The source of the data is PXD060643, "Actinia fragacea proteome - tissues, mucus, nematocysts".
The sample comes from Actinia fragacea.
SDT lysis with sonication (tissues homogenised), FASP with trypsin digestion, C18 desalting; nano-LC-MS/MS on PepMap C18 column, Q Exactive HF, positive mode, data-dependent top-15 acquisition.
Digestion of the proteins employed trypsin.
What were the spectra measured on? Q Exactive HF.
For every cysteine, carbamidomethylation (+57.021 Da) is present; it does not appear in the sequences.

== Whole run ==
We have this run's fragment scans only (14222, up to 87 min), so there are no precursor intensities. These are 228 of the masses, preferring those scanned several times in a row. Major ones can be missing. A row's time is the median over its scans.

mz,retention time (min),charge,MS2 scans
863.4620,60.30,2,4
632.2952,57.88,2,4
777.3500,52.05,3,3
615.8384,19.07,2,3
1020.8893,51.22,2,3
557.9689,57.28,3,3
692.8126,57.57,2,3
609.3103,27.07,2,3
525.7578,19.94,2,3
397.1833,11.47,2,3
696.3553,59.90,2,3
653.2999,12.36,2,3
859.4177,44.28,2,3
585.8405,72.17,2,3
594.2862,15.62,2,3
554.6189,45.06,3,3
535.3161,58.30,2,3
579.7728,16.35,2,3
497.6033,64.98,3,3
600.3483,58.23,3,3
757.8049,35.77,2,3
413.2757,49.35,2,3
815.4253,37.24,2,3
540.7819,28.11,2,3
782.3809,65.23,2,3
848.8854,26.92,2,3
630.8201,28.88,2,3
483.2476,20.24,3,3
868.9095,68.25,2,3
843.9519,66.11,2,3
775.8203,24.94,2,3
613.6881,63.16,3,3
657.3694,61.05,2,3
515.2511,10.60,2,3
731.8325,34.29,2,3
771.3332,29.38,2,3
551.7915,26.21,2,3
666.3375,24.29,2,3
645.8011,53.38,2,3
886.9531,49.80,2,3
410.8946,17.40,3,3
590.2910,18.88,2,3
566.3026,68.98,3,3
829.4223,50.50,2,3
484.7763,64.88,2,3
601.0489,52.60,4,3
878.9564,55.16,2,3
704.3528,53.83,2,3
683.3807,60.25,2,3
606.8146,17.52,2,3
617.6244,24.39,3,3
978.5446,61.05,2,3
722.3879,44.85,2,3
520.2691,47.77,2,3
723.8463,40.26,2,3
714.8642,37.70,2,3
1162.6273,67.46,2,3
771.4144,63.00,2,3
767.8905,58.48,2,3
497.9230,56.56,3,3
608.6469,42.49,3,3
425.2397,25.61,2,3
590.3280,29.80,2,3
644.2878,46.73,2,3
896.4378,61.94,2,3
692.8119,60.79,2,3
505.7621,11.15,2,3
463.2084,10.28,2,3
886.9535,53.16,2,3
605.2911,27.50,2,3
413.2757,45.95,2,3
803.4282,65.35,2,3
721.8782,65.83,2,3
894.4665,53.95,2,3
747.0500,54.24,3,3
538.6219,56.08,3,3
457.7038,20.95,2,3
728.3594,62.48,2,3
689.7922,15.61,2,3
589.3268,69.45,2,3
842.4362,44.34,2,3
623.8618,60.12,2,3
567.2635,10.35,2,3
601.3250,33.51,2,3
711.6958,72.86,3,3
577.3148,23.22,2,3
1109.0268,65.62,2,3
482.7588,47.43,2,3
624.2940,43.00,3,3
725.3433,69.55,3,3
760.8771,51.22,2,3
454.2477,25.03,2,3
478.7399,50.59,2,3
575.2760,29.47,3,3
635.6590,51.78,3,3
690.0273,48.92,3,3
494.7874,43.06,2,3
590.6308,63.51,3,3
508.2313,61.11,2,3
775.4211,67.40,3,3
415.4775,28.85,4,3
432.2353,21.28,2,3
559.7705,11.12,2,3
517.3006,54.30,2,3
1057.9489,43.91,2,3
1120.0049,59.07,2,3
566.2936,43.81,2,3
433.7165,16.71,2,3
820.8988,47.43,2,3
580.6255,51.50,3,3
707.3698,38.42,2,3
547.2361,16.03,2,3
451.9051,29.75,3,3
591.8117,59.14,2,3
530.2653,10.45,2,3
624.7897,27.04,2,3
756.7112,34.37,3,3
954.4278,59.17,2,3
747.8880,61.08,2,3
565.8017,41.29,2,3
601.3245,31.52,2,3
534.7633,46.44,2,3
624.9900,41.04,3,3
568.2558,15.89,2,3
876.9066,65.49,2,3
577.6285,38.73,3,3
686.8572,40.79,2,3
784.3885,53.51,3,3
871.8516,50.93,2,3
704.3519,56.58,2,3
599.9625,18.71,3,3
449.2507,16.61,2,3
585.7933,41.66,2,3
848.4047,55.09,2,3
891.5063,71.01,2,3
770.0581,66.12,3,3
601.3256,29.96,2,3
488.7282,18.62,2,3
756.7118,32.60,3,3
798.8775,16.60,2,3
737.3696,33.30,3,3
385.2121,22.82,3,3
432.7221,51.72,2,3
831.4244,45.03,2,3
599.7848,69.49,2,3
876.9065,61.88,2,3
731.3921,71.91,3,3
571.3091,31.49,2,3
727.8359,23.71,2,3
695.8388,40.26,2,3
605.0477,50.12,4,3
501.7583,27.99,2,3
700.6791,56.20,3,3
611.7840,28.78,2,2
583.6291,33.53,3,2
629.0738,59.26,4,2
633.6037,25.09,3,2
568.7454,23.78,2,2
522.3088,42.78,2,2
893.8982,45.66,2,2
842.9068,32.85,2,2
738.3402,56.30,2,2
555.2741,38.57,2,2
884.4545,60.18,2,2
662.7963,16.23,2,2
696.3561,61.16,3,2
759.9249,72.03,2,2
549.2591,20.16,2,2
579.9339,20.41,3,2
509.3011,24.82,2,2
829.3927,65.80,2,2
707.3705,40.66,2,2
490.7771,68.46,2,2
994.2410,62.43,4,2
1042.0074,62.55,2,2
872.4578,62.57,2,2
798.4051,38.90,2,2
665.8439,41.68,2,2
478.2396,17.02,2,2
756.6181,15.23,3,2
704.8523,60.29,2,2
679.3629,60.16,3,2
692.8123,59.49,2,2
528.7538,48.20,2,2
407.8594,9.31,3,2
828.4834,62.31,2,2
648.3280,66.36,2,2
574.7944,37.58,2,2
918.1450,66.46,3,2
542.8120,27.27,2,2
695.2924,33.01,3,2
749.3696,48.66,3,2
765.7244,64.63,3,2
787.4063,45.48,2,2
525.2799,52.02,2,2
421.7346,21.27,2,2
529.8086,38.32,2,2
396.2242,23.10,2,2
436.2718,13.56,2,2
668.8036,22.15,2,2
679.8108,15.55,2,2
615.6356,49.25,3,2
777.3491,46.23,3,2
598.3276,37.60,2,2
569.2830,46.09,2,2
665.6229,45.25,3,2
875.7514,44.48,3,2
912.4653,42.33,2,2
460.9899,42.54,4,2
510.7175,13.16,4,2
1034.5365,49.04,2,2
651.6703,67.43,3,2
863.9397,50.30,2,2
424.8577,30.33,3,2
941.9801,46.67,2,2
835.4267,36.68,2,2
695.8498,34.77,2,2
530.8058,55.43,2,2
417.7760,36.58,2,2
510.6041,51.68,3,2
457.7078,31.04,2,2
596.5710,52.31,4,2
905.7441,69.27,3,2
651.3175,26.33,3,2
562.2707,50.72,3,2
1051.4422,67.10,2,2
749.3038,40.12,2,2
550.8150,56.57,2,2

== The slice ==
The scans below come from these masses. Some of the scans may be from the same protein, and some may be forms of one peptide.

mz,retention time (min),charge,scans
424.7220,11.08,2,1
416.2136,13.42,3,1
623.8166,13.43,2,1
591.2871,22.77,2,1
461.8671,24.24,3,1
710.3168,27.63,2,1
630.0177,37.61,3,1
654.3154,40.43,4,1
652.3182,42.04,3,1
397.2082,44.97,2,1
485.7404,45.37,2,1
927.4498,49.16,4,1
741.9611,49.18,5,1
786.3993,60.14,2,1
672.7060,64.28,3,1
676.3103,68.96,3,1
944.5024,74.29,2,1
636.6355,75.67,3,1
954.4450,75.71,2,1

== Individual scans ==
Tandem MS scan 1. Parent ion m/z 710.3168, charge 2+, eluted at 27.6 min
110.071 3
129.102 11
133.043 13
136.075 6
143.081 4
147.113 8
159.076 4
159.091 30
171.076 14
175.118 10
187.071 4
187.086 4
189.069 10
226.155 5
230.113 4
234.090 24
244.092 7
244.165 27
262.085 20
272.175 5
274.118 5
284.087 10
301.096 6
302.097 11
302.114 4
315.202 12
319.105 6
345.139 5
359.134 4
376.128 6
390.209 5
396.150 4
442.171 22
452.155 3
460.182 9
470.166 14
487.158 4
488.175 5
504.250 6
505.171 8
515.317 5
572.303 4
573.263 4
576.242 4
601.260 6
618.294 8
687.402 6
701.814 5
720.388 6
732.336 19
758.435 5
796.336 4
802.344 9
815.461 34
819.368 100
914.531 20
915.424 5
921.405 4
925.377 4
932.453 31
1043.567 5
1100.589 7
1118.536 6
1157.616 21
Peptide: EGDWLSNNNSQR (very high)
From: Death-associated protein kinase 3-like (LOC116288077, A0A6P8H5A6, Actinia tenebrosa)
Annotation: 175.118 -> y1 +R | 390.209 -> y3 +SQ | 504.250 -> y4 +N | 618.294 -> y5 +N | 732.336 -> y6 +N | 819.368 -> y7 +S | 932.453 -> y8 +L | 1118.536 -> y9 +W | 187.071 -> b2 +EG | 302.097 -> b3 +D | 488.175 -> b4 +W | 601.260 -> b5 +L | 915.424 -> y8-NH3 | 284.087 -> b3-H2O | 470.166 -> b4-H2O | 159.076 -> a2 | 460.182 -> a4 | 573.263 -> a5 | 274.118 -> int(DW-CO) | 302.114 -> int(DW) | 359.134 -> int(GDW) | 159.091 -> immonium W

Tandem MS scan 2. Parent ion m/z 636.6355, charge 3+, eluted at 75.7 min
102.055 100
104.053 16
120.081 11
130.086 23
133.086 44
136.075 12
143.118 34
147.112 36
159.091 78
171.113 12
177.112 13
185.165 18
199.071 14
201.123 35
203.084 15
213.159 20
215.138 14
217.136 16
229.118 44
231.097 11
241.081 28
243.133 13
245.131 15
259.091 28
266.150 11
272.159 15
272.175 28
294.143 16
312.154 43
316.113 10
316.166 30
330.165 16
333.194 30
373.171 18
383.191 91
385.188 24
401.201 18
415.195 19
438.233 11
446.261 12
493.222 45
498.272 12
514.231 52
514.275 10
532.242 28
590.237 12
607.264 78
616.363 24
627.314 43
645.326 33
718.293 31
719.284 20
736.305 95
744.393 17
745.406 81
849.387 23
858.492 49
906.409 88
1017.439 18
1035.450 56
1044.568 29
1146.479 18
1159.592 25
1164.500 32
Peptide: ESLAMLVEEGLENCWK (very high)
From: Alanine--glyoxylate aminotransferase (LOC116300507, A0A6P8ICF4, Actinia tenebrosa)
Annotation: 147.112 -> y1 +K | 333.194 -> y2 +W | 493.222 -> y3 +C | 607.264 -> y4 +N | 736.305 -> y5 +E | 849.387 -> y6 +L | 906.409 -> y7 +G | 1035.450 -> y8 +E | 1164.500 -> y9 +E | 330.165 -> b3 +ESL | 401.201 -> b4 +A | 532.242 -> b5 +M | 645.326 -> b6 +L | 744.393 -> b7 +V | 130.086 -> y1-NH3 | 316.166 -> y2-NH3 | 590.237 -> y4-NH3 | 718.293 -> y5-H2O | 719.284 -> y5-NH3 | 1017.439 -> y8-H2O | 1146.479 -> y9-H2O | 199.071 -> b2-H2O | 312.154 -> b3-H2O | 383.191 -> b4-H2O | 514.231 -> b5-H2O | 627.314 -> b6-H2O | 102.055 -> a1 | 143.118 -> int(GL-CO) | 171.113 -> int(GL) | 185.165 -> int(LV-CO) | 201.123 -> int(SL) | 203.084 -> int(AM) | 213.159 -> int(LV) | 215.138 -> int(LE-CO) | 217.136 -> int(ML-CO) | 229.118 -> int(VE) | 231.097 -> int(EE-CO) | 241.081 -> int(EE-H2O) | 243.133 -> int(LE) | 245.131 -> int(ML) | 259.091 -> int(EE) | 272.159 -> int(SLA) | 316.113 -> int(EEG) | 104.053 -> immonium M | 159.091 -> immonium W

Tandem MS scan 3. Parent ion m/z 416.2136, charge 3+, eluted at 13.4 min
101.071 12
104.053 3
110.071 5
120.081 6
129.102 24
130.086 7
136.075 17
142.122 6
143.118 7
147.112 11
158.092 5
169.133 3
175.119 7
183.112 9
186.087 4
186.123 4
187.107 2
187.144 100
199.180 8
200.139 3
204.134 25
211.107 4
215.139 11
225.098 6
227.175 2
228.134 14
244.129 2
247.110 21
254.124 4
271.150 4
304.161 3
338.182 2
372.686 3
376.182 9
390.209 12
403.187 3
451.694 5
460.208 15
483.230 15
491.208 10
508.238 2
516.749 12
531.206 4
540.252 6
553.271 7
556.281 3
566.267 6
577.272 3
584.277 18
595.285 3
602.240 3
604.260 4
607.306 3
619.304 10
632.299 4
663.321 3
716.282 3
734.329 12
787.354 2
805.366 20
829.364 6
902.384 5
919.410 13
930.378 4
Peptide: TILNADKDGDGK (very high)
From: Calcineurin subunit B type 1 (LOC116295216, A0A6P8HR40, Actinia tenebrosa)
Annotation: 147.112 -> y1 +K | 204.134 -> y2 +G | 376.182 -> y4 +GD | 491.208 -> y5 +D | 619.304 -> y6 +K | 734.329 -> y7 +D | 805.366 -> y8 +A | 403.187 -> y8++ | 919.410 -> y9 +N | 460.208 -> y9++ | 516.749 -> y10++ +L | 215.139 -> b2 +TI | 129.102 -> y1-H2O | 130.086 -> y1-NH3 | 186.123 -> y2-H2O | 187.107 -> y2-NH3 | 787.354 -> y8-H2O | 902.384 -> y9-NH3 | 451.694 -> y9-NH3++ | 508.238 -> y10-NH3++ | 187.144 -> a2 | 158.092 -> int(NA-CO) | 186.087 -> int(NA) | 199.180 -> int(IL-CO) | 200.139 -> int(LN-CO) | 227.175 -> int(IL) | 228.134 -> int(LN) | 244.129 -> int(DK)

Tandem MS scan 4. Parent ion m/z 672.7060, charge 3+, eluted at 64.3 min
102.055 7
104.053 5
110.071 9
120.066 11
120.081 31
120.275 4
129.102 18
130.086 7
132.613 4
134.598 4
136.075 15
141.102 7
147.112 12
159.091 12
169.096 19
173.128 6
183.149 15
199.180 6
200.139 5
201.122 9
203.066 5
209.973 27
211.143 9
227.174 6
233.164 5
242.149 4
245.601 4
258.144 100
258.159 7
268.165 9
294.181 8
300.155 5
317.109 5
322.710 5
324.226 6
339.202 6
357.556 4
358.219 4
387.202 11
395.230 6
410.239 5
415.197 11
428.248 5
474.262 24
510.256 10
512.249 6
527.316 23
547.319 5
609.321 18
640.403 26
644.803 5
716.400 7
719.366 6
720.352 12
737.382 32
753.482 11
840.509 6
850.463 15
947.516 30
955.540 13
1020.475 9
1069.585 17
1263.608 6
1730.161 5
Peptide: KADLVILSDNPLQVDTFK (very high)
From: Protein LONG AFTER FAR-RED 3-like (LOC116297301, A0A6P8I8H4, Actinia tenebrosa)
Annotation: 147.112 -> y1 +K | 294.181 -> y2 +F | 395.230 -> y3 +T | 510.256 -> y4 +D | 609.321 -> y5 +V | 737.382 -> y6 +Q | 850.463 -> y7 +L | 947.516 -> y8 +P | 474.262 -> y8++ | 1263.608 -> y11 +SDN | 200.139 -> b2 +KA | 428.248 -> b4 +DL | 527.316 -> b5 +V | 640.403 -> b6 +I | 753.482 -> b7 +L | 840.509 -> b8 +S | 955.540 -> b9 +D | 1069.585 -> b10 +N | 129.102 -> y1-H2O | 130.086 -> y1-NH3 | 719.366 -> y6-H2O | 720.352 -> y6-NH3 | 410.239 -> b4-H2O | 173.128 -> int(LS-CO) | 183.149 -> int(PL-CO) | 199.180 -> int(IL-CO) | 201.122 -> int(LS) | 203.066 -> int(SD) | 211.143 -> int(PL) | 227.174 -> int(IL) | 242.149 -> int(LQ) | 300.155 -> int(ADL) | 317.109 -> int(SDN) | 339.202 -> int(PLQ) | 120.081 -> immonium F

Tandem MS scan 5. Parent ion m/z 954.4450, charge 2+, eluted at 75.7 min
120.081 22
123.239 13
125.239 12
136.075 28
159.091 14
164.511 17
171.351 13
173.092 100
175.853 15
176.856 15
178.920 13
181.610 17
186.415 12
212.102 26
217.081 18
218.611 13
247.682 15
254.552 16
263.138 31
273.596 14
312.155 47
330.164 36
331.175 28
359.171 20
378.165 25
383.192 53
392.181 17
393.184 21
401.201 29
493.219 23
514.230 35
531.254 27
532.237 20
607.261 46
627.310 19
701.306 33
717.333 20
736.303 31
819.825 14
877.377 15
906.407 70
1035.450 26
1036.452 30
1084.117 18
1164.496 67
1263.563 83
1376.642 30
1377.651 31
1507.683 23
Same neutral mass as scan 2, in a different charge state and at about the same time. Recurring here: scan 2's b4, b5, y3, y4, y5, y7, y8 and y9.
Peptide: ESLAMLVEEGLENCWK (very high)
From: Alanine--glyoxylate aminotransferase (LOC116300507, A0A6P8ICF4, Actinia tenebrosa)
Annotation: 493.219 -> y3 +CWK | 607.261 -> y4 +N | 736.303 -> y5 +E | 906.407 -> y7 +GL | 1035.450 -> y8 +E | 1164.496 -> y9 +E | 1263.563 -> y10 +V | 1376.642 -> y11 +L | 1507.683 -> y12 +M | 217.081 -> b2 +ES | 330.164 -> b3 +L | 401.201 -> b4 +A | 532.237 -> b5 +M | 312.155 -> b3-H2O | 383.192 -> b4-H2O | 514.230 -> b5-H2O | 627.310 -> b6-H2O | 159.091 -> immonium W | 1036.452 -> y8 iso1 | 1377.651 -> y11 iso1

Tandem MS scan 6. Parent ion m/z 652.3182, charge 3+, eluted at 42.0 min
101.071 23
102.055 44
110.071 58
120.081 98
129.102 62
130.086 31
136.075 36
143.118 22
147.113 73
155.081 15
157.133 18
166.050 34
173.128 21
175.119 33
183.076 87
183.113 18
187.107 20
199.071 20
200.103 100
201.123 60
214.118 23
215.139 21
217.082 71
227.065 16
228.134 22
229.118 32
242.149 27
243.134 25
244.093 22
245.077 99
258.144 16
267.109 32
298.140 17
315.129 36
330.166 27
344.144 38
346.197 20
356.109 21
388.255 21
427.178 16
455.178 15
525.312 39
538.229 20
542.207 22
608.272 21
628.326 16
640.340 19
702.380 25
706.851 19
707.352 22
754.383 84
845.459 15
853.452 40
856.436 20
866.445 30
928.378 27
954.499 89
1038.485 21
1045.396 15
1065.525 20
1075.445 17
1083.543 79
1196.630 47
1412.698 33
Peptide: AQDEVSELQ[+0.9840]TVNDHLQK (very high)
From: Leucine-rich repeat flightless-interacting protein 2-like (LOC116294515, A0A6P8HS56, Actinia tenebrosa)
Annotation: 147.113 -> y1 +K | 388.255 -> y3 +LQ | 525.312 -> y4 +H | 640.340 -> y5 +D | 754.383 -> y6 +N | 853.452 -> y7 +V | 954.499 -> y8 +T | 1083.543 -> y9 +Q[+0.9840] | 1196.630 -> y10 +L | 1412.698 -> y12 +SE | 706.851 -> y12++ | 200.103 -> b2 +AQ | 315.129 -> b3 +D | 129.102 -> y1-H2O | 130.086 -> y1-NH3 | 258.144 -> y2-NH3 | 1065.525 -> y9-H2O | 183.076 -> b2-NH3 | 330.166 -> int(SEL) | 344.144 -> int(DEV) | 101.071 -> immonium Q | 102.055 -> immonium E | 110.071 -> immonium H | 707.352 -> y12++ iso1

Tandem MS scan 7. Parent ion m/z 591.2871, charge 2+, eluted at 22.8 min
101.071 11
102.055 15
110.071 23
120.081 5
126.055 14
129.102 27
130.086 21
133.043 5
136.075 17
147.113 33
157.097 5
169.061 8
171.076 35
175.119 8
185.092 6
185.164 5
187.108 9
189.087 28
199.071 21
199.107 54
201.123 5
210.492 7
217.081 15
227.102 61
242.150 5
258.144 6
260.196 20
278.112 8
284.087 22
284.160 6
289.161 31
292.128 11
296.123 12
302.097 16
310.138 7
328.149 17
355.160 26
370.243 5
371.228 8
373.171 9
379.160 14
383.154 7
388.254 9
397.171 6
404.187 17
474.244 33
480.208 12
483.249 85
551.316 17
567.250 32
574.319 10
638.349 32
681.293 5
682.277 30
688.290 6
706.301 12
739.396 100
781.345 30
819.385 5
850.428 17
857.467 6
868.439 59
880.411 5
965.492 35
Peptide: ESPETSYQIK (very high)
From: Death-associated protein kinase 3-like (LOC116288077, A0A6P8H5A6, Actinia tenebrosa)
Annotation: 147.113 -> y1 +K | 260.196 -> y2 +I | 388.254 -> y3 +Q | 551.316 -> y4 +Y | 638.349 -> y5 +S | 739.396 -> y6 +T | 868.439 -> y7 +E | 965.492 -> y8 +P | 483.249 -> y8++ | 217.081 -> b2 +ES | 129.102 -> y1-H2O | 130.086 -> y1-NH3 | 370.243 -> y3-H2O | 371.228 -> y3-NH3 | 850.428 -> y7-H2O | 474.244 -> y8-H2O++ | 199.071 -> b2-H2O | 296.123 -> b3-H2O | 102.055 -> a1 | 189.087 -> a2 | 157.097 -> int(SP-CO) | 185.092 -> int(SP) | 199.107 -> int(PE-CO) | 227.102 -> int(PE) | 242.150 -> int(QI) | 292.128 -> int(YQ) | 310.138 -> int(PET-H2O) | 328.149 -> int(PET) | 379.160 -> int(SYQ) | 480.208 -> int(TSYQ) | 706.301 -> int(PETSYQ) | 101.071 -> immonium Q | 136.075 -> immonium Y

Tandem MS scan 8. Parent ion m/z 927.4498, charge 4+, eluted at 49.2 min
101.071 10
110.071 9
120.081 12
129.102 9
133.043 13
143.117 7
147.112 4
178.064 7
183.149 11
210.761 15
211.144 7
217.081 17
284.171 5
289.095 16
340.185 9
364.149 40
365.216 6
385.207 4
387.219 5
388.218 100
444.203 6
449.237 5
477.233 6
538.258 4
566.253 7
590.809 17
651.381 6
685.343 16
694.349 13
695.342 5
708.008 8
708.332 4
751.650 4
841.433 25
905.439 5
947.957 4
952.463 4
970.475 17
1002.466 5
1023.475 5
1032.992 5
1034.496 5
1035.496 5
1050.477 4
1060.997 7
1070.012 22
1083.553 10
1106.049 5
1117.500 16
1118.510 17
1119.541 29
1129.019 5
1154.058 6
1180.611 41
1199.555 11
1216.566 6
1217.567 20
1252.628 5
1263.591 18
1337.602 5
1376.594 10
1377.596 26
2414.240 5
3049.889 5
Peptide: GLEEHKPVAMFITHSESSTGVCQPLEGVGALCHK isolated at M+1 (high)
From: Alanine--glyoxylate aminotransferase (LOC116300507, A0A6P8ICF4, Actinia tenebrosa)
Annotation: 147.112 -> y1 +K | 284.171 -> y2 +H | 444.203 -> y3 +C | 685.343 -> y6 +GAL | 841.433 -> y8 +GV | 970.475 -> y9 +E | 1083.553 -> y10 +L | 1180.611 -> y11 +P | 590.809 -> y11++ | 566.253 -> b5 | 694.349 -> b6 +K | 1070.012 -> b20++ | 1119.541 -> b21++ +V | 1199.555 -> b22++ +C | 1263.591 -> b23++ +Q | 129.102 -> y1-H2O | 952.463 -> y9-H2O | 477.233 -> y9-NH3++ | 1118.510 -> y21-NH3++ | 538.258 -> b10-NH3++ | 1032.992 -> b19-NH3++ | 1060.997 -> b20-H2O++ | 143.117 -> a2 | 183.149 -> int(PL-CO) | 211.144 -> int(PL) | 217.081 -> int(SE) | 289.095 -> int(CQ) | 340.185 -> int(PLE) | 101.071 -> immonium Q | 110.071 -> immonium H | 120.081 -> immonium F | 133.043 -> immonium C(cam)

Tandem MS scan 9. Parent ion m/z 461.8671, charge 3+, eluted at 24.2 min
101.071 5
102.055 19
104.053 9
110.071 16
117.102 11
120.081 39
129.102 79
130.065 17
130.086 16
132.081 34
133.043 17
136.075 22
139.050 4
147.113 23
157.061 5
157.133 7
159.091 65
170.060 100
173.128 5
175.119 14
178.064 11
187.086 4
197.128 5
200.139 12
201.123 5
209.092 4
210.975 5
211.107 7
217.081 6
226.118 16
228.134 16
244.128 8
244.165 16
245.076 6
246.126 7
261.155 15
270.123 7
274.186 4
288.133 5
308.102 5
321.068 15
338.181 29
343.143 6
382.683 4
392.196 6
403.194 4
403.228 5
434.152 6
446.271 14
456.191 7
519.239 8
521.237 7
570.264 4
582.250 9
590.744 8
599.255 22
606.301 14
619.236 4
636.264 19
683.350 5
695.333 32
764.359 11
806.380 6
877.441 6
Peptide: WCCIKDEMNK (very high)
From: Melanotransferrin-like (LOC116303713, A0A6P8IS45, Actinia tenebrosa)
Annotation: 147.113 -> y1 +K | 261.155 -> y2 +N | 392.196 -> y3 +M | 521.237 -> y4 +E | 636.264 -> y5 +D | 764.359 -> y6 +K | 382.683 -> y6++ | 877.441 -> y7 +I | 519.239 -> y8++ +C | 599.255 -> y9++ +C | 619.236 -> b9++ | 129.102 -> y1-H2O | 130.086 -> y1-NH3 | 244.128 -> y2-NH3 | 590.744 -> y9-NH3++ | 456.191 -> parent-NH3+++ | 434.152 -> int(CCI) | 102.055 -> immonium E | 104.053 -> immonium M | 133.043 -> immonium C(cam) | 159.091 -> immonium W

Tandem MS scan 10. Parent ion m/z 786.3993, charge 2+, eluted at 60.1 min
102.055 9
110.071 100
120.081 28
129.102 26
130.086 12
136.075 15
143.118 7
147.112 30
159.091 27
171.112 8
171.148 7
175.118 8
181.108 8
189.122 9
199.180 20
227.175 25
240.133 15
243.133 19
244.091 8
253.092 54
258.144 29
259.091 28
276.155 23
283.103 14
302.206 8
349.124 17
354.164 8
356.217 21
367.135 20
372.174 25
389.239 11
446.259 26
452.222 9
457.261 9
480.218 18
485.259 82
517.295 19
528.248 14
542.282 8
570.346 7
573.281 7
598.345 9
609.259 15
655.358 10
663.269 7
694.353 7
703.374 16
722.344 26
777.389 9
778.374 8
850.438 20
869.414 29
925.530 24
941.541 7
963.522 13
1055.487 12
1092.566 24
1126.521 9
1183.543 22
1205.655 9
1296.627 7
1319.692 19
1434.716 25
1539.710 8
Peptide: HDNIEIFWAGIEK (very high)
From: Alanine--glyoxylate aminotransferase (LOC116300507, A0A6P8ICF4, Actinia tenebrosa)
Annotation: 147.112 -> y1 +K | 276.155 -> y2 +E | 389.239 -> y3 +I | 446.259 -> y4 +G | 517.295 -> y5 +A | 703.374 -> y6 +W | 850.438 -> y7 +F | 963.522 -> y8 +I | 1092.566 -> y9 +E | 1205.655 -> y10 +I | 1319.692 -> y11 +N | 1434.716 -> y12 +D | 253.092 -> b2 +HD | 367.135 -> b3 +N | 480.218 -> b4 +I | 609.259 -> b5 +E | 722.344 -> b6 +I | 869.414 -> b7 +F | 1055.487 -> b8 +W | 528.248 -> b8++ | 1126.521 -> b9 +A | 1183.543 -> b10 +G | 1296.627 -> b11 +I | 129.102 -> y1-H2O | 130.086 -> y1-NH3 | 258.144 -> y2-H2O | 349.124 -> b3-H2O | 452.222 -> a4 | 694.353 -> a6 | 777.389 -> parent-H2O++ | 143.118 -> int(GI-CO) | 171.112 -> int(GI) | 243.133 -> int(IE) | 356.217 -> int(IEI) | 102.055 -> immonium E | 110.071 -> immonium H | 120.081 -> immonium F | 159.091 -> immonium W

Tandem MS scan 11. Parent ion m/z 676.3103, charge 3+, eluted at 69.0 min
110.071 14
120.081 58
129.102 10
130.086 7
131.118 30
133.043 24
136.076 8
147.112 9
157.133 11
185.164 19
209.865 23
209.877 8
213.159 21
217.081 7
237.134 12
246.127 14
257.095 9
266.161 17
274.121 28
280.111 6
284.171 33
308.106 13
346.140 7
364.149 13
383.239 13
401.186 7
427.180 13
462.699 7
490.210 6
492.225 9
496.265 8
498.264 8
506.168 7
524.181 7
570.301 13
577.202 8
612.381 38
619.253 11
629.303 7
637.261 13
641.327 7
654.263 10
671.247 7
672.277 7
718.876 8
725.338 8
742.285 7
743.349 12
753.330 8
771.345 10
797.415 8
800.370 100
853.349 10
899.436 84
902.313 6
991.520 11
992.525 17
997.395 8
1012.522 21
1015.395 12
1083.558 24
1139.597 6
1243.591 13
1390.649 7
Peptide: ICFSEFCAIVGNMDVHK (very high)
From: Calcineurin subunit B type 1 (LOC116295216, A0A6P8HR40, Actinia tenebrosa)
Annotation: 147.112 -> y1 +K | 284.171 -> y2 +H | 383.239 -> y3 +V | 498.264 -> y4 +D | 629.303 -> y5 +M | 743.349 -> y6 +N | 800.370 -> y7 +G | 899.436 -> y8 +V | 1012.522 -> y9 +I | 1083.558 -> y10 +A | 1243.591 -> y11 +C | 1390.649 -> y12 +F | 274.121 -> b2 +IC | 637.261 -> b5 +FSE | 1015.395 -> b8 +FCA | 129.102 -> y1-H2O | 130.086 -> y1-NH3 | 266.161 -> y2-H2O | 725.338 -> y6-H2O | 490.210 -> b4-H2O | 619.253 -> b5-H2O | 997.395 -> b8-H2O | 246.127 -> a2 | 185.164 -> int(IV-CO) | 213.159 -> int(IV) | 217.081 -> int(SE) | 237.134 -> int(VH) | 280.111 -> int(CF-CO) | 308.106 -> int(CF) | 346.140 -> int(MDV) | 364.149 -> int(FSE) | 492.225 -> int(FCAI) | 524.181 -> int(CFSE) | 110.071 -> immonium H | 120.081 -> immonium F | 133.043 -> immonium C(cam)

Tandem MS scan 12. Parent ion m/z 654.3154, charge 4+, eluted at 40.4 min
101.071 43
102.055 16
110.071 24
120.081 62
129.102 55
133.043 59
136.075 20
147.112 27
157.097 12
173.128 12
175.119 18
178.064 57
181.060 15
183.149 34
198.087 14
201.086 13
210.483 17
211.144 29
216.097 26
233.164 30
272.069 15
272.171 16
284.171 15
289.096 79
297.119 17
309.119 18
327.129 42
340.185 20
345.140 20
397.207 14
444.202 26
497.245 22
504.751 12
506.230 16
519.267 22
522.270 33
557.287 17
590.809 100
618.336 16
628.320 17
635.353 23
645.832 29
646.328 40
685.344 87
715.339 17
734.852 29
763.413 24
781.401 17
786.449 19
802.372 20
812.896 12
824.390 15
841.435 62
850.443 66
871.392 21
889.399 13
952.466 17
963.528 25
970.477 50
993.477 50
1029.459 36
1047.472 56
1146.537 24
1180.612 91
Peptide: FITHSESSTGVCQPLEGVGALCHK (very high)
From: Alanine--glyoxylate aminotransferase (LOC116300507, A0A6P8ICF4, Actinia tenebrosa)
Annotation: 147.112 -> y1 +K | 284.171 -> y2 +H | 444.202 -> y3 +C | 557.287 -> y4 +L | 628.320 -> y5 +A | 685.344 -> y6 +G | 841.435 -> y8 +GV | 970.477 -> y9 +E | 1180.612 -> y11 +PL | 590.809 -> y11++ | 734.852 -> y13++ +CQ | 812.896 -> y15++ +GV | 715.339 -> b6 | 802.372 -> b7 +S | 889.399 -> b8 +S | 1047.472 -> b10 +TG | 1146.537 -> b11 +V | 129.102 -> y1-H2O | 952.466 -> y9-H2O | 645.832 -> y12-H2O++ | 646.328 -> y12-NH3++ | 871.392 -> b8-H2O | 1029.459 -> b10-H2O | 233.164 -> a2 | 157.097 -> int(GV) | 183.149 -> int(PL-CO) | 211.144 -> int(PL) | 289.096 -> int(CQ) | 340.185 -> int(PLE) | 397.207 -> int(PLEG) | 101.071 -> immonium Q | 102.055 -> immonium E | 110.071 -> immonium H | 120.081 -> immonium F | 133.043 -> immonium C(cam)

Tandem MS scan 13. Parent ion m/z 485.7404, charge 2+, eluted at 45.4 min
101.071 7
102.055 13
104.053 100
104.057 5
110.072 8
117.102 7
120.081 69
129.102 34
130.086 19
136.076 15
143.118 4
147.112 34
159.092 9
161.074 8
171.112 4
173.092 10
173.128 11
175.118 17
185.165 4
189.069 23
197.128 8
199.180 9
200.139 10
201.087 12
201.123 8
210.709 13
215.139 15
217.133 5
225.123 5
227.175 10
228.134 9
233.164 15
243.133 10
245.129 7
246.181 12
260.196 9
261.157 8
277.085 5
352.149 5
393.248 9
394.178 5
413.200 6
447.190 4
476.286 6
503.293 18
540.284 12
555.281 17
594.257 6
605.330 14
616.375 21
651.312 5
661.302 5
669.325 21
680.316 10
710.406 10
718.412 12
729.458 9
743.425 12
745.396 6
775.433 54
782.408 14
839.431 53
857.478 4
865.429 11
Peptide: MGLEM[+15.9949]FVK (very high)
From: Alanine--glyoxylate aminotransferase (LOC116300507, A0A6P8ICF4, Actinia tenebrosa)
Annotation: 147.112 -> y1 +K | 246.181 -> y2 +V | 393.248 -> y3 +F | 540.284 -> y4 +M[+15.9949] | 669.325 -> y5 +E | 782.408 -> y6 +L | 839.431 -> y7 +G | 189.069 -> b2 +MG | 129.102 -> y1-H2O | 130.086 -> y1-NH3 | 476.286 -> y4-CH4SO | 605.330 -> y5-CH4SO | 651.312 -> y5-H2O | 718.412 -> y6-CH4SO | 775.433 -> y7-CH4SO | 661.302 -> b6-CH4SO | 161.074 -> a2 | 143.118 -> int(GL-CO) | 171.112 -> int(GL) | 215.139 -> int(LE-CO) | 225.123 -> int(LE-H2O) | 243.133 -> int(LE) | 277.085 -> int(EM[+15.9949]) | 394.178 -> int(M[+15.9949]FV) | 447.190 -> int(GLEM[+15.9949]) | 102.055 -> immonium E | 104.053 -> immonium M | 120.081 -> immonium F

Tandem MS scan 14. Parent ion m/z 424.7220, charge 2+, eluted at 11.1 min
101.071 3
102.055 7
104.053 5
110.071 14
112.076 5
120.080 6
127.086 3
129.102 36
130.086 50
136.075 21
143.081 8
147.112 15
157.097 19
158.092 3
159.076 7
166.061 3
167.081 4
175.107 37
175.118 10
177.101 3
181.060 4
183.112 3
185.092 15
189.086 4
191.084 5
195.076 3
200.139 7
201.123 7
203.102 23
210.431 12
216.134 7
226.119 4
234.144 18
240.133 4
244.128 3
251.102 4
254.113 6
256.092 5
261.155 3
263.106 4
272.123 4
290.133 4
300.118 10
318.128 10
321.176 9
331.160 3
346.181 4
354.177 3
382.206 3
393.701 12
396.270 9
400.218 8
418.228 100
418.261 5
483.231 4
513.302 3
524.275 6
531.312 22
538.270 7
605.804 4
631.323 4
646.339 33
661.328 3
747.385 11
Peptide: TTDIPSSK (very high)
From: Death-associated protein kinase 3-like (LOC116288077, A0A6P8H5A6, Actinia tenebrosa)
Annotation: 147.112 -> y1 +K | 234.144 -> y2 +S | 321.176 -> y3 +S | 418.228 -> y4 +P | 531.312 -> y5 +I | 646.339 -> y6 +D | 747.385 -> y7 +T | 203.102 -> b2 +TT | 318.128 -> b3 +D | 129.102 -> y1-H2O | 130.086 -> y1-NH3 | 216.134 -> y2-H2O | 400.218 -> y4-H2O | 513.302 -> y5-H2O | 185.092 -> b2-H2O | 300.118 -> b3-H2O | 175.107 -> a2 | 290.133 -> a3 | 254.113 -> int(PSS-H2O) | 272.123 -> int(PSS)

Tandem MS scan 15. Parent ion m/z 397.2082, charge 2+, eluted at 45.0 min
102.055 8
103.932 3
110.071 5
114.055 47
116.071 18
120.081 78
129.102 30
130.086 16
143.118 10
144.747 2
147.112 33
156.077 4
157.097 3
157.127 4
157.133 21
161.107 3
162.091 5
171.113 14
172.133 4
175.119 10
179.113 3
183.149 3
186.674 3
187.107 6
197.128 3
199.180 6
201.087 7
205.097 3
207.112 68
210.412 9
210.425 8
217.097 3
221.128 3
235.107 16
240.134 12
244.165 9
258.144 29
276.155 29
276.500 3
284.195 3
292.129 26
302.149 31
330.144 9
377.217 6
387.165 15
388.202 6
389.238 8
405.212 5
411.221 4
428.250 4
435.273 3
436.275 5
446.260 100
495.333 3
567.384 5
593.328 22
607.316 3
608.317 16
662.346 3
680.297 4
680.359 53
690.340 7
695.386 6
Peptide: [+42.0106]-ASFGLEK (very high)
From: Alanine--glyoxylate aminotransferase (LOC116300507, A0A6P8ICF4, Actinia tenebrosa)
Annotation: 147.112 -> y1 +K | 276.155 -> y2 +E | 389.238 -> y3 +L | 446.260 -> y4 +G | 593.328 -> y5 +F | 680.359 -> y6 +S | 114.055 -> b1 +[+42.0106]-A | 201.087 -> b2 +S | 129.102 -> y1-H2O | 130.086 -> y1-NH3 | 258.144 -> y2-H2O | 428.250 -> y4-H2O | 662.346 -> y6-H2O | 330.144 -> b3-H2O | 387.165 -> b4-H2O | 388.202 -> parent-H2O++ | 143.118 -> int(GL-CO) | 171.113 -> int(GL) | 205.097 -> int(FG) | 207.112 -> int(SF-CO) | 217.097 -> int(SF-H2O) | 235.107 -> int(SF) | 292.129 -> int(SFG) | 405.212 -> int(SFGL) | 102.055 -> immonium E | 120.081 -> immonium F

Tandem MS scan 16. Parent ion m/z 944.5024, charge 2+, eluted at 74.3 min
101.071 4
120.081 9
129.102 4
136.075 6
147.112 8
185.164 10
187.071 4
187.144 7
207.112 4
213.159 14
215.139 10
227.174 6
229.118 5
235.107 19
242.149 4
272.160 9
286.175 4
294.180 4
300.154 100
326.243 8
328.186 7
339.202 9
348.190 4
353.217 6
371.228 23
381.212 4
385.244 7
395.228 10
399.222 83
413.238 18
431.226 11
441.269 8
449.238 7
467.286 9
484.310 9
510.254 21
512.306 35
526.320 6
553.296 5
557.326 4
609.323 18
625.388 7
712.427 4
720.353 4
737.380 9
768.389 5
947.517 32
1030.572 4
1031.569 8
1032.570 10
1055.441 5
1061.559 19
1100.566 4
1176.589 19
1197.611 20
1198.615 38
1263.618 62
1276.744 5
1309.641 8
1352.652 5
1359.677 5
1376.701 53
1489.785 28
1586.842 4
Against scan 4, the neutral mass is about 128.11 Da lighter. The peaks in common include scan 4's y1, y2, y3, y4, y5, y6, y8 and y11. Shifted by that mass: scan 4's b6 to 512.306 (b5 here), b7 to 625.388 (b6 here).
Peptide: ADLVILSDNPLQVDTFK (very high)
From: Protein LONG AFTER FAR-RED 3-like (LOC116297301, A0A6P8I8H4, Actinia tenebrosa)
Annotation: 147.112 -> y1 +K | 294.180 -> y2 +F | 395.228 -> y3 +T | 510.254 -> y4 +D | 609.323 -> y5 +V | 737.380 -> y6 +Q | 947.517 -> y8 +PL | 1061.559 -> y9 +N | 1176.589 -> y10 +D | 1263.618 -> y11 +S | 1376.701 -> y12 +L | 1489.785 -> y13 +I | 187.071 -> b2 +AD | 300.154 -> b3 +L | 399.222 -> b4 +V | 512.306 -> b5 +I | 625.388 -> b6 +L | 712.427 -> b7 +S | 129.102 -> y1-H2O | 720.353 -> y6-NH3 | 1359.677 -> y12-NH3 | 381.212 -> b4-H2O | 272.160 -> a3 | 371.228 -> a4 | 484.310 -> a5 | 185.164 -> int(LV-CO) | 213.159 -> int(LV) | 227.174 -> int(IL) | 229.118 -> int(DL) | 242.149 -> int(LQ) | 326.243 -> int(LVI) | 328.186 -> int(DLV) | 339.202 -> int(PLQ) | 441.269 -> int(DLVI) | 553.296 -> int(PLQVD) | 101.071 -> immonium Q | 120.081 -> immonium F

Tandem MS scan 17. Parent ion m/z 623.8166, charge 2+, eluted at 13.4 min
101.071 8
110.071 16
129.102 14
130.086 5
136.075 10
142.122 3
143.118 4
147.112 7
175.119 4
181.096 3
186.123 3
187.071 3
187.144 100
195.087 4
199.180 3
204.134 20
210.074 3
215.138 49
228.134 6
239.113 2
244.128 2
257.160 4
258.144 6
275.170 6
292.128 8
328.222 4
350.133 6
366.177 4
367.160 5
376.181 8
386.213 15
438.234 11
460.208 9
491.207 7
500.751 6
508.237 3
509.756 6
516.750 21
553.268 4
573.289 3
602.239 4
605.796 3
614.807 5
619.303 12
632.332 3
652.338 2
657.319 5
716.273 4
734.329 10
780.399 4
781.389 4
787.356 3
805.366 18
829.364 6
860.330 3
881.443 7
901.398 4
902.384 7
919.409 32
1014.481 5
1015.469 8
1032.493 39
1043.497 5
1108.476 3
Same neutral mass as scan 3, at another charge and at about the same time. Shared peaks include scan 3's y4, y5, y6, y7, y8, y9, y9++ and y10++.
Peptide: TILNADKDGDGK (very high)
From: Calcineurin subunit B type 1 (LOC116295216, A0A6P8HR40, Actinia tenebrosa)
Annotation: 147.112 -> y1 +K | 204.134 -> y2 +G | 376.181 -> y4 +GD | 491.207 -> y5 +D | 619.303 -> y6 +K | 734.329 -> y7 +D | 805.366 -> y8 +A | 919.409 -> y9 +N | 460.208 -> y9++ | 1032.493 -> y10 +L | 516.750 -> y10++ | 573.289 -> y11++ +I | 215.138 -> b2 +TI | 328.222 -> b3 +L | 1043.497 -> b10 | 129.102 -> y1-H2O | 130.086 -> y1-NH3 | 186.123 -> y2-H2O | 787.356 -> y8-H2O | 901.398 -> y9-H2O | 902.384 -> y9-NH3 | 1014.481 -> y10-H2O | 1015.469 -> y10-NH3 | 508.237 -> y10-NH3++ | 187.144 -> a2 | 614.807 -> parent-H2O++ | 187.071 -> int(AD) | 228.134 -> int(LN) | 244.128 -> int(DK)

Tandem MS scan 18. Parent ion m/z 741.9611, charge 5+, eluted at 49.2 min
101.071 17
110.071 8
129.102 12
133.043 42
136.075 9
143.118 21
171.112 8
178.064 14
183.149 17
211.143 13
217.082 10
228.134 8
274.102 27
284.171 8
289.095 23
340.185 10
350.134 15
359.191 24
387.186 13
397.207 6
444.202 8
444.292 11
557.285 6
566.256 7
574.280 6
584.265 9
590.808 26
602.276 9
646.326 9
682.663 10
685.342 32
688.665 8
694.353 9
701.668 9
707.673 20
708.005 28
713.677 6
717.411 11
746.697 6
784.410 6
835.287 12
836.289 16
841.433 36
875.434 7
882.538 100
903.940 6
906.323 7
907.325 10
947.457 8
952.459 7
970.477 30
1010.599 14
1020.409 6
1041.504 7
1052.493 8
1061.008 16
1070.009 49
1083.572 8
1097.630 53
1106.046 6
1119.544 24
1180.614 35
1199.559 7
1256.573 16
Relative to scan 12, this peptide measures about 1091.54 Da heavier. The peaks in common include that scan's y2, y3, y4, y6, y8, y9, y11 and y11++.
Peptide: GLEEHKPVAMFITHSESSTGVCQPLEGVGALCHK (very high)
From: Alanine--glyoxylate aminotransferase (LOC116300507, A0A6P8ICF4, Actinia tenebrosa)
Annotation: 284.171 -> y2 +HK | 444.202 -> y3 +C | 557.285 -> y4 +L | 685.342 -> y6 +GA | 784.410 -> y7 +V | 841.433 -> y8 +G | 970.477 -> y9 +E | 1180.614 -> y11 +PL | 590.808 -> y11++ | 171.112 -> b2 +GL | 566.256 -> b5 +EEH | 694.353 -> b6 +K | 903.940 -> b16++ | 947.457 -> b17++ +S | 1041.504 -> b19++ +ST | 1070.009 -> b20++ +G | 713.677 -> b20+++ | 1119.544 -> b21++ +V | 746.697 -> b21+++ | 1199.559 -> b22++ +C | 129.102 -> y1-H2O | 952.459 -> y9-H2O | 646.326 -> y12-NH3++ | 1061.008 -> b20-H2O++ | 143.118 -> a2 | 228.134 -> int(VGA) | 340.185 -> int(PLE) | 397.207 -> int(PLEG) | 101.071 -> immonium Q | 110.071 -> immonium H | 133.043 -> immonium C(cam)

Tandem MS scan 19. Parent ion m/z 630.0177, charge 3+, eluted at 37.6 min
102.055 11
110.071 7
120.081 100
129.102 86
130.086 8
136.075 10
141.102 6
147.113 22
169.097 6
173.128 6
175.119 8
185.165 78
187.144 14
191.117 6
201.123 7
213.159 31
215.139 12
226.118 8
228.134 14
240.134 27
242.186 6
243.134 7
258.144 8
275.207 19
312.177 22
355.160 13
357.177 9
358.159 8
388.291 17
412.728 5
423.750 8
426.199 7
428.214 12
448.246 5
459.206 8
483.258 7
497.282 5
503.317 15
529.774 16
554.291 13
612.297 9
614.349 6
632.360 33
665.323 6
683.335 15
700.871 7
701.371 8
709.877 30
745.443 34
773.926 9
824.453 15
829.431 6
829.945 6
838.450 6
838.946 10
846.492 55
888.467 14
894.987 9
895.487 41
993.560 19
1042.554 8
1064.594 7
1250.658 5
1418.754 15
Peptide: VIEKPAGEAFTLEDIKK (very high)
From: Alanine--glyoxylate aminotransferase (LOC116300507, A0A6P8ICF4, Actinia tenebrosa)
Annotation: 147.113 -> y1 +K | 275.207 -> y2 +K | 388.291 -> y3 +I | 503.317 -> y4 +D | 632.360 -> y5 +E | 745.443 -> y6 +L | 846.492 -> y7 +T | 423.750 -> y7++ | 993.560 -> y8 +F | 497.282 -> y8++ | 1064.594 -> y9 +A | 1250.658 -> y11 +GE | 1418.754 -> y13 +PA | 709.877 -> y13++ | 773.926 -> y14++ +K | 838.450 -> y15++ +E | 894.987 -> y16++ +I | 213.159 -> b2 +VI | 824.453 -> b8 | 412.728 -> b8++ | 895.487 -> b9 +A | 448.246 -> b9++ | 1042.554 -> b10 +F | 129.102 -> y1-H2O | 130.086 -> y1-NH3 | 614.349 -> y5-H2O | 700.871 -> y13-H2O++ | 701.371 -> y13-NH3++ | 185.165 -> a2 | 141.102 -> int(PA-CO) | 169.097 -> int(PA) | 187.144 -> int(TL-CO) | 215.139 -> int(TL) | 226.118 -> int(PAG) | 240.134 -> int(EK-H2O) | 242.186 -> int(IK) | 243.134 -> int(IE) | 258.144 -> int(EK) | 355.160 -> int(PAGE) | 358.159 -> int(LED) | 426.199 -> int(PAGEA) | 459.206 -> int(TLED) | 102.055 -> immonium E | 120.081 -> immonium F | 838.946 -> y15++ iso1

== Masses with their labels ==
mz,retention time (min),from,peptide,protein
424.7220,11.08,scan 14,TTDIPSSK,Death-associated protein kinase 3-like (A0A6P8H5A6)
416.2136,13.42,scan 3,TILNADKDGDGK,Calcineurin subunit B type 1 (A0A6P8HR40)
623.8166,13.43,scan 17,TILNADKDGDGK,Calcineurin subunit B type 1 (A0A6P8HR40)
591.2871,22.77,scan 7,ESPETSYQIK,Death-associated protein kinase 3-like (A0A6P8H5A6)
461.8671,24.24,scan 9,WCCIKDEMNK,Melanotransferrin-like (A0A6P8IS45)
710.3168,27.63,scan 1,EGDWLSNNNSQR,Death-associated protein kinase 3-like (A0A6P8H5A6)
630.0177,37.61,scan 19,VIEKPAGEAFTLEDIKK,Alanine--glyoxylate aminotransferase (A0A6P8ICF4)
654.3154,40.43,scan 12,FITHSESSTGVCQPLEGVGALCHK,Alanine--glyoxylate aminotransferase (A0A6P8ICF4)
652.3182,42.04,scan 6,AQDEVSELQ[+0.9840]TVNDHLQK,Leucine-rich repeat flightless-interacting protein 2-like (A0A6P8HS56)
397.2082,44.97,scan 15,[+42.0106]-ASFGLEK,Alanine--glyoxylate aminotransferase (A0A6P8ICF4)
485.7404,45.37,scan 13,MGLEM[+15.9949]FVK,Alanine--glyoxylate aminotransferase (A0A6P8ICF4)
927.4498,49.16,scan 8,GLEEHKPVAMFITHSESSTGVCQPLEGVGALCHK isolated at M+1,Alanine--glyoxylate aminotransferase (A0A6P8ICF4)
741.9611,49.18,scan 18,GLEEHKPVAMFITHSESSTGVCQPLEGVGALCHK,Alanine--glyoxylate aminotransferase (A0A6P8ICF4)
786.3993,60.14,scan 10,HDNIEIFWAGIEK,Alanine--glyoxylate aminotransferase (A0A6P8ICF4)
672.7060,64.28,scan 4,KADLVILSDNPLQVDTFK,Protein LONG AFTER FAR-RED 3-like (A0A6P8I8H4)
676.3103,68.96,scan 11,ICFSEFCAIVGNMDVHK,Calcineurin subunit B type 1 (A0A6P8HR40)
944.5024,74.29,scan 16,ADLVILSDNPLQVDTFK,Protein LONG AFTER FAR-RED 3-like (A0A6P8I8H4)
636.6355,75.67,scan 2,ESLAMLVEEGLENCWK,Alanine--glyoxylate aminotransferase (A0A6P8ICF4)
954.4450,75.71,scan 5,ESLAMLVEEGLENCWK,Alanine--glyoxylate aminotransferase (A0A6P8ICF4)

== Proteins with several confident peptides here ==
- Scans 1, 7 and 14: 3 peptides of Death-associated protein kinase 3-like (LOC116288077, A0A6P8H5A6, Actinia tenebrosa). These scans cover residues 19-28, 273-284 and 287-294 of its 333 residues.
- Scans 2, 5, 8, 10, 12, 13, 15, 18 and 19: 7 peptides of Alanine--glyoxylate aminotransferase (LOC116300507, A0A6P8ICF4, Actinia tenebrosa). These scans cover residues 2-8, 129-179, 278-293 and 296-316 of its 396 residues.
- Scans 3, 11 and 17: 2 peptides of Calcineurin subunit B type 1 (LOC116295216, A0A6P8HR40, Actinia tenebrosa). These scans cover residues 136-164 of its 170 residues.
- Scans 4 and 16: 2 peptides of Protein LONG AFTER FAR-RED 3-like (LOC116297301, A0A6P8I8H4, Actinia tenebrosa). These scans cover residues 564-581 of its 601 residues.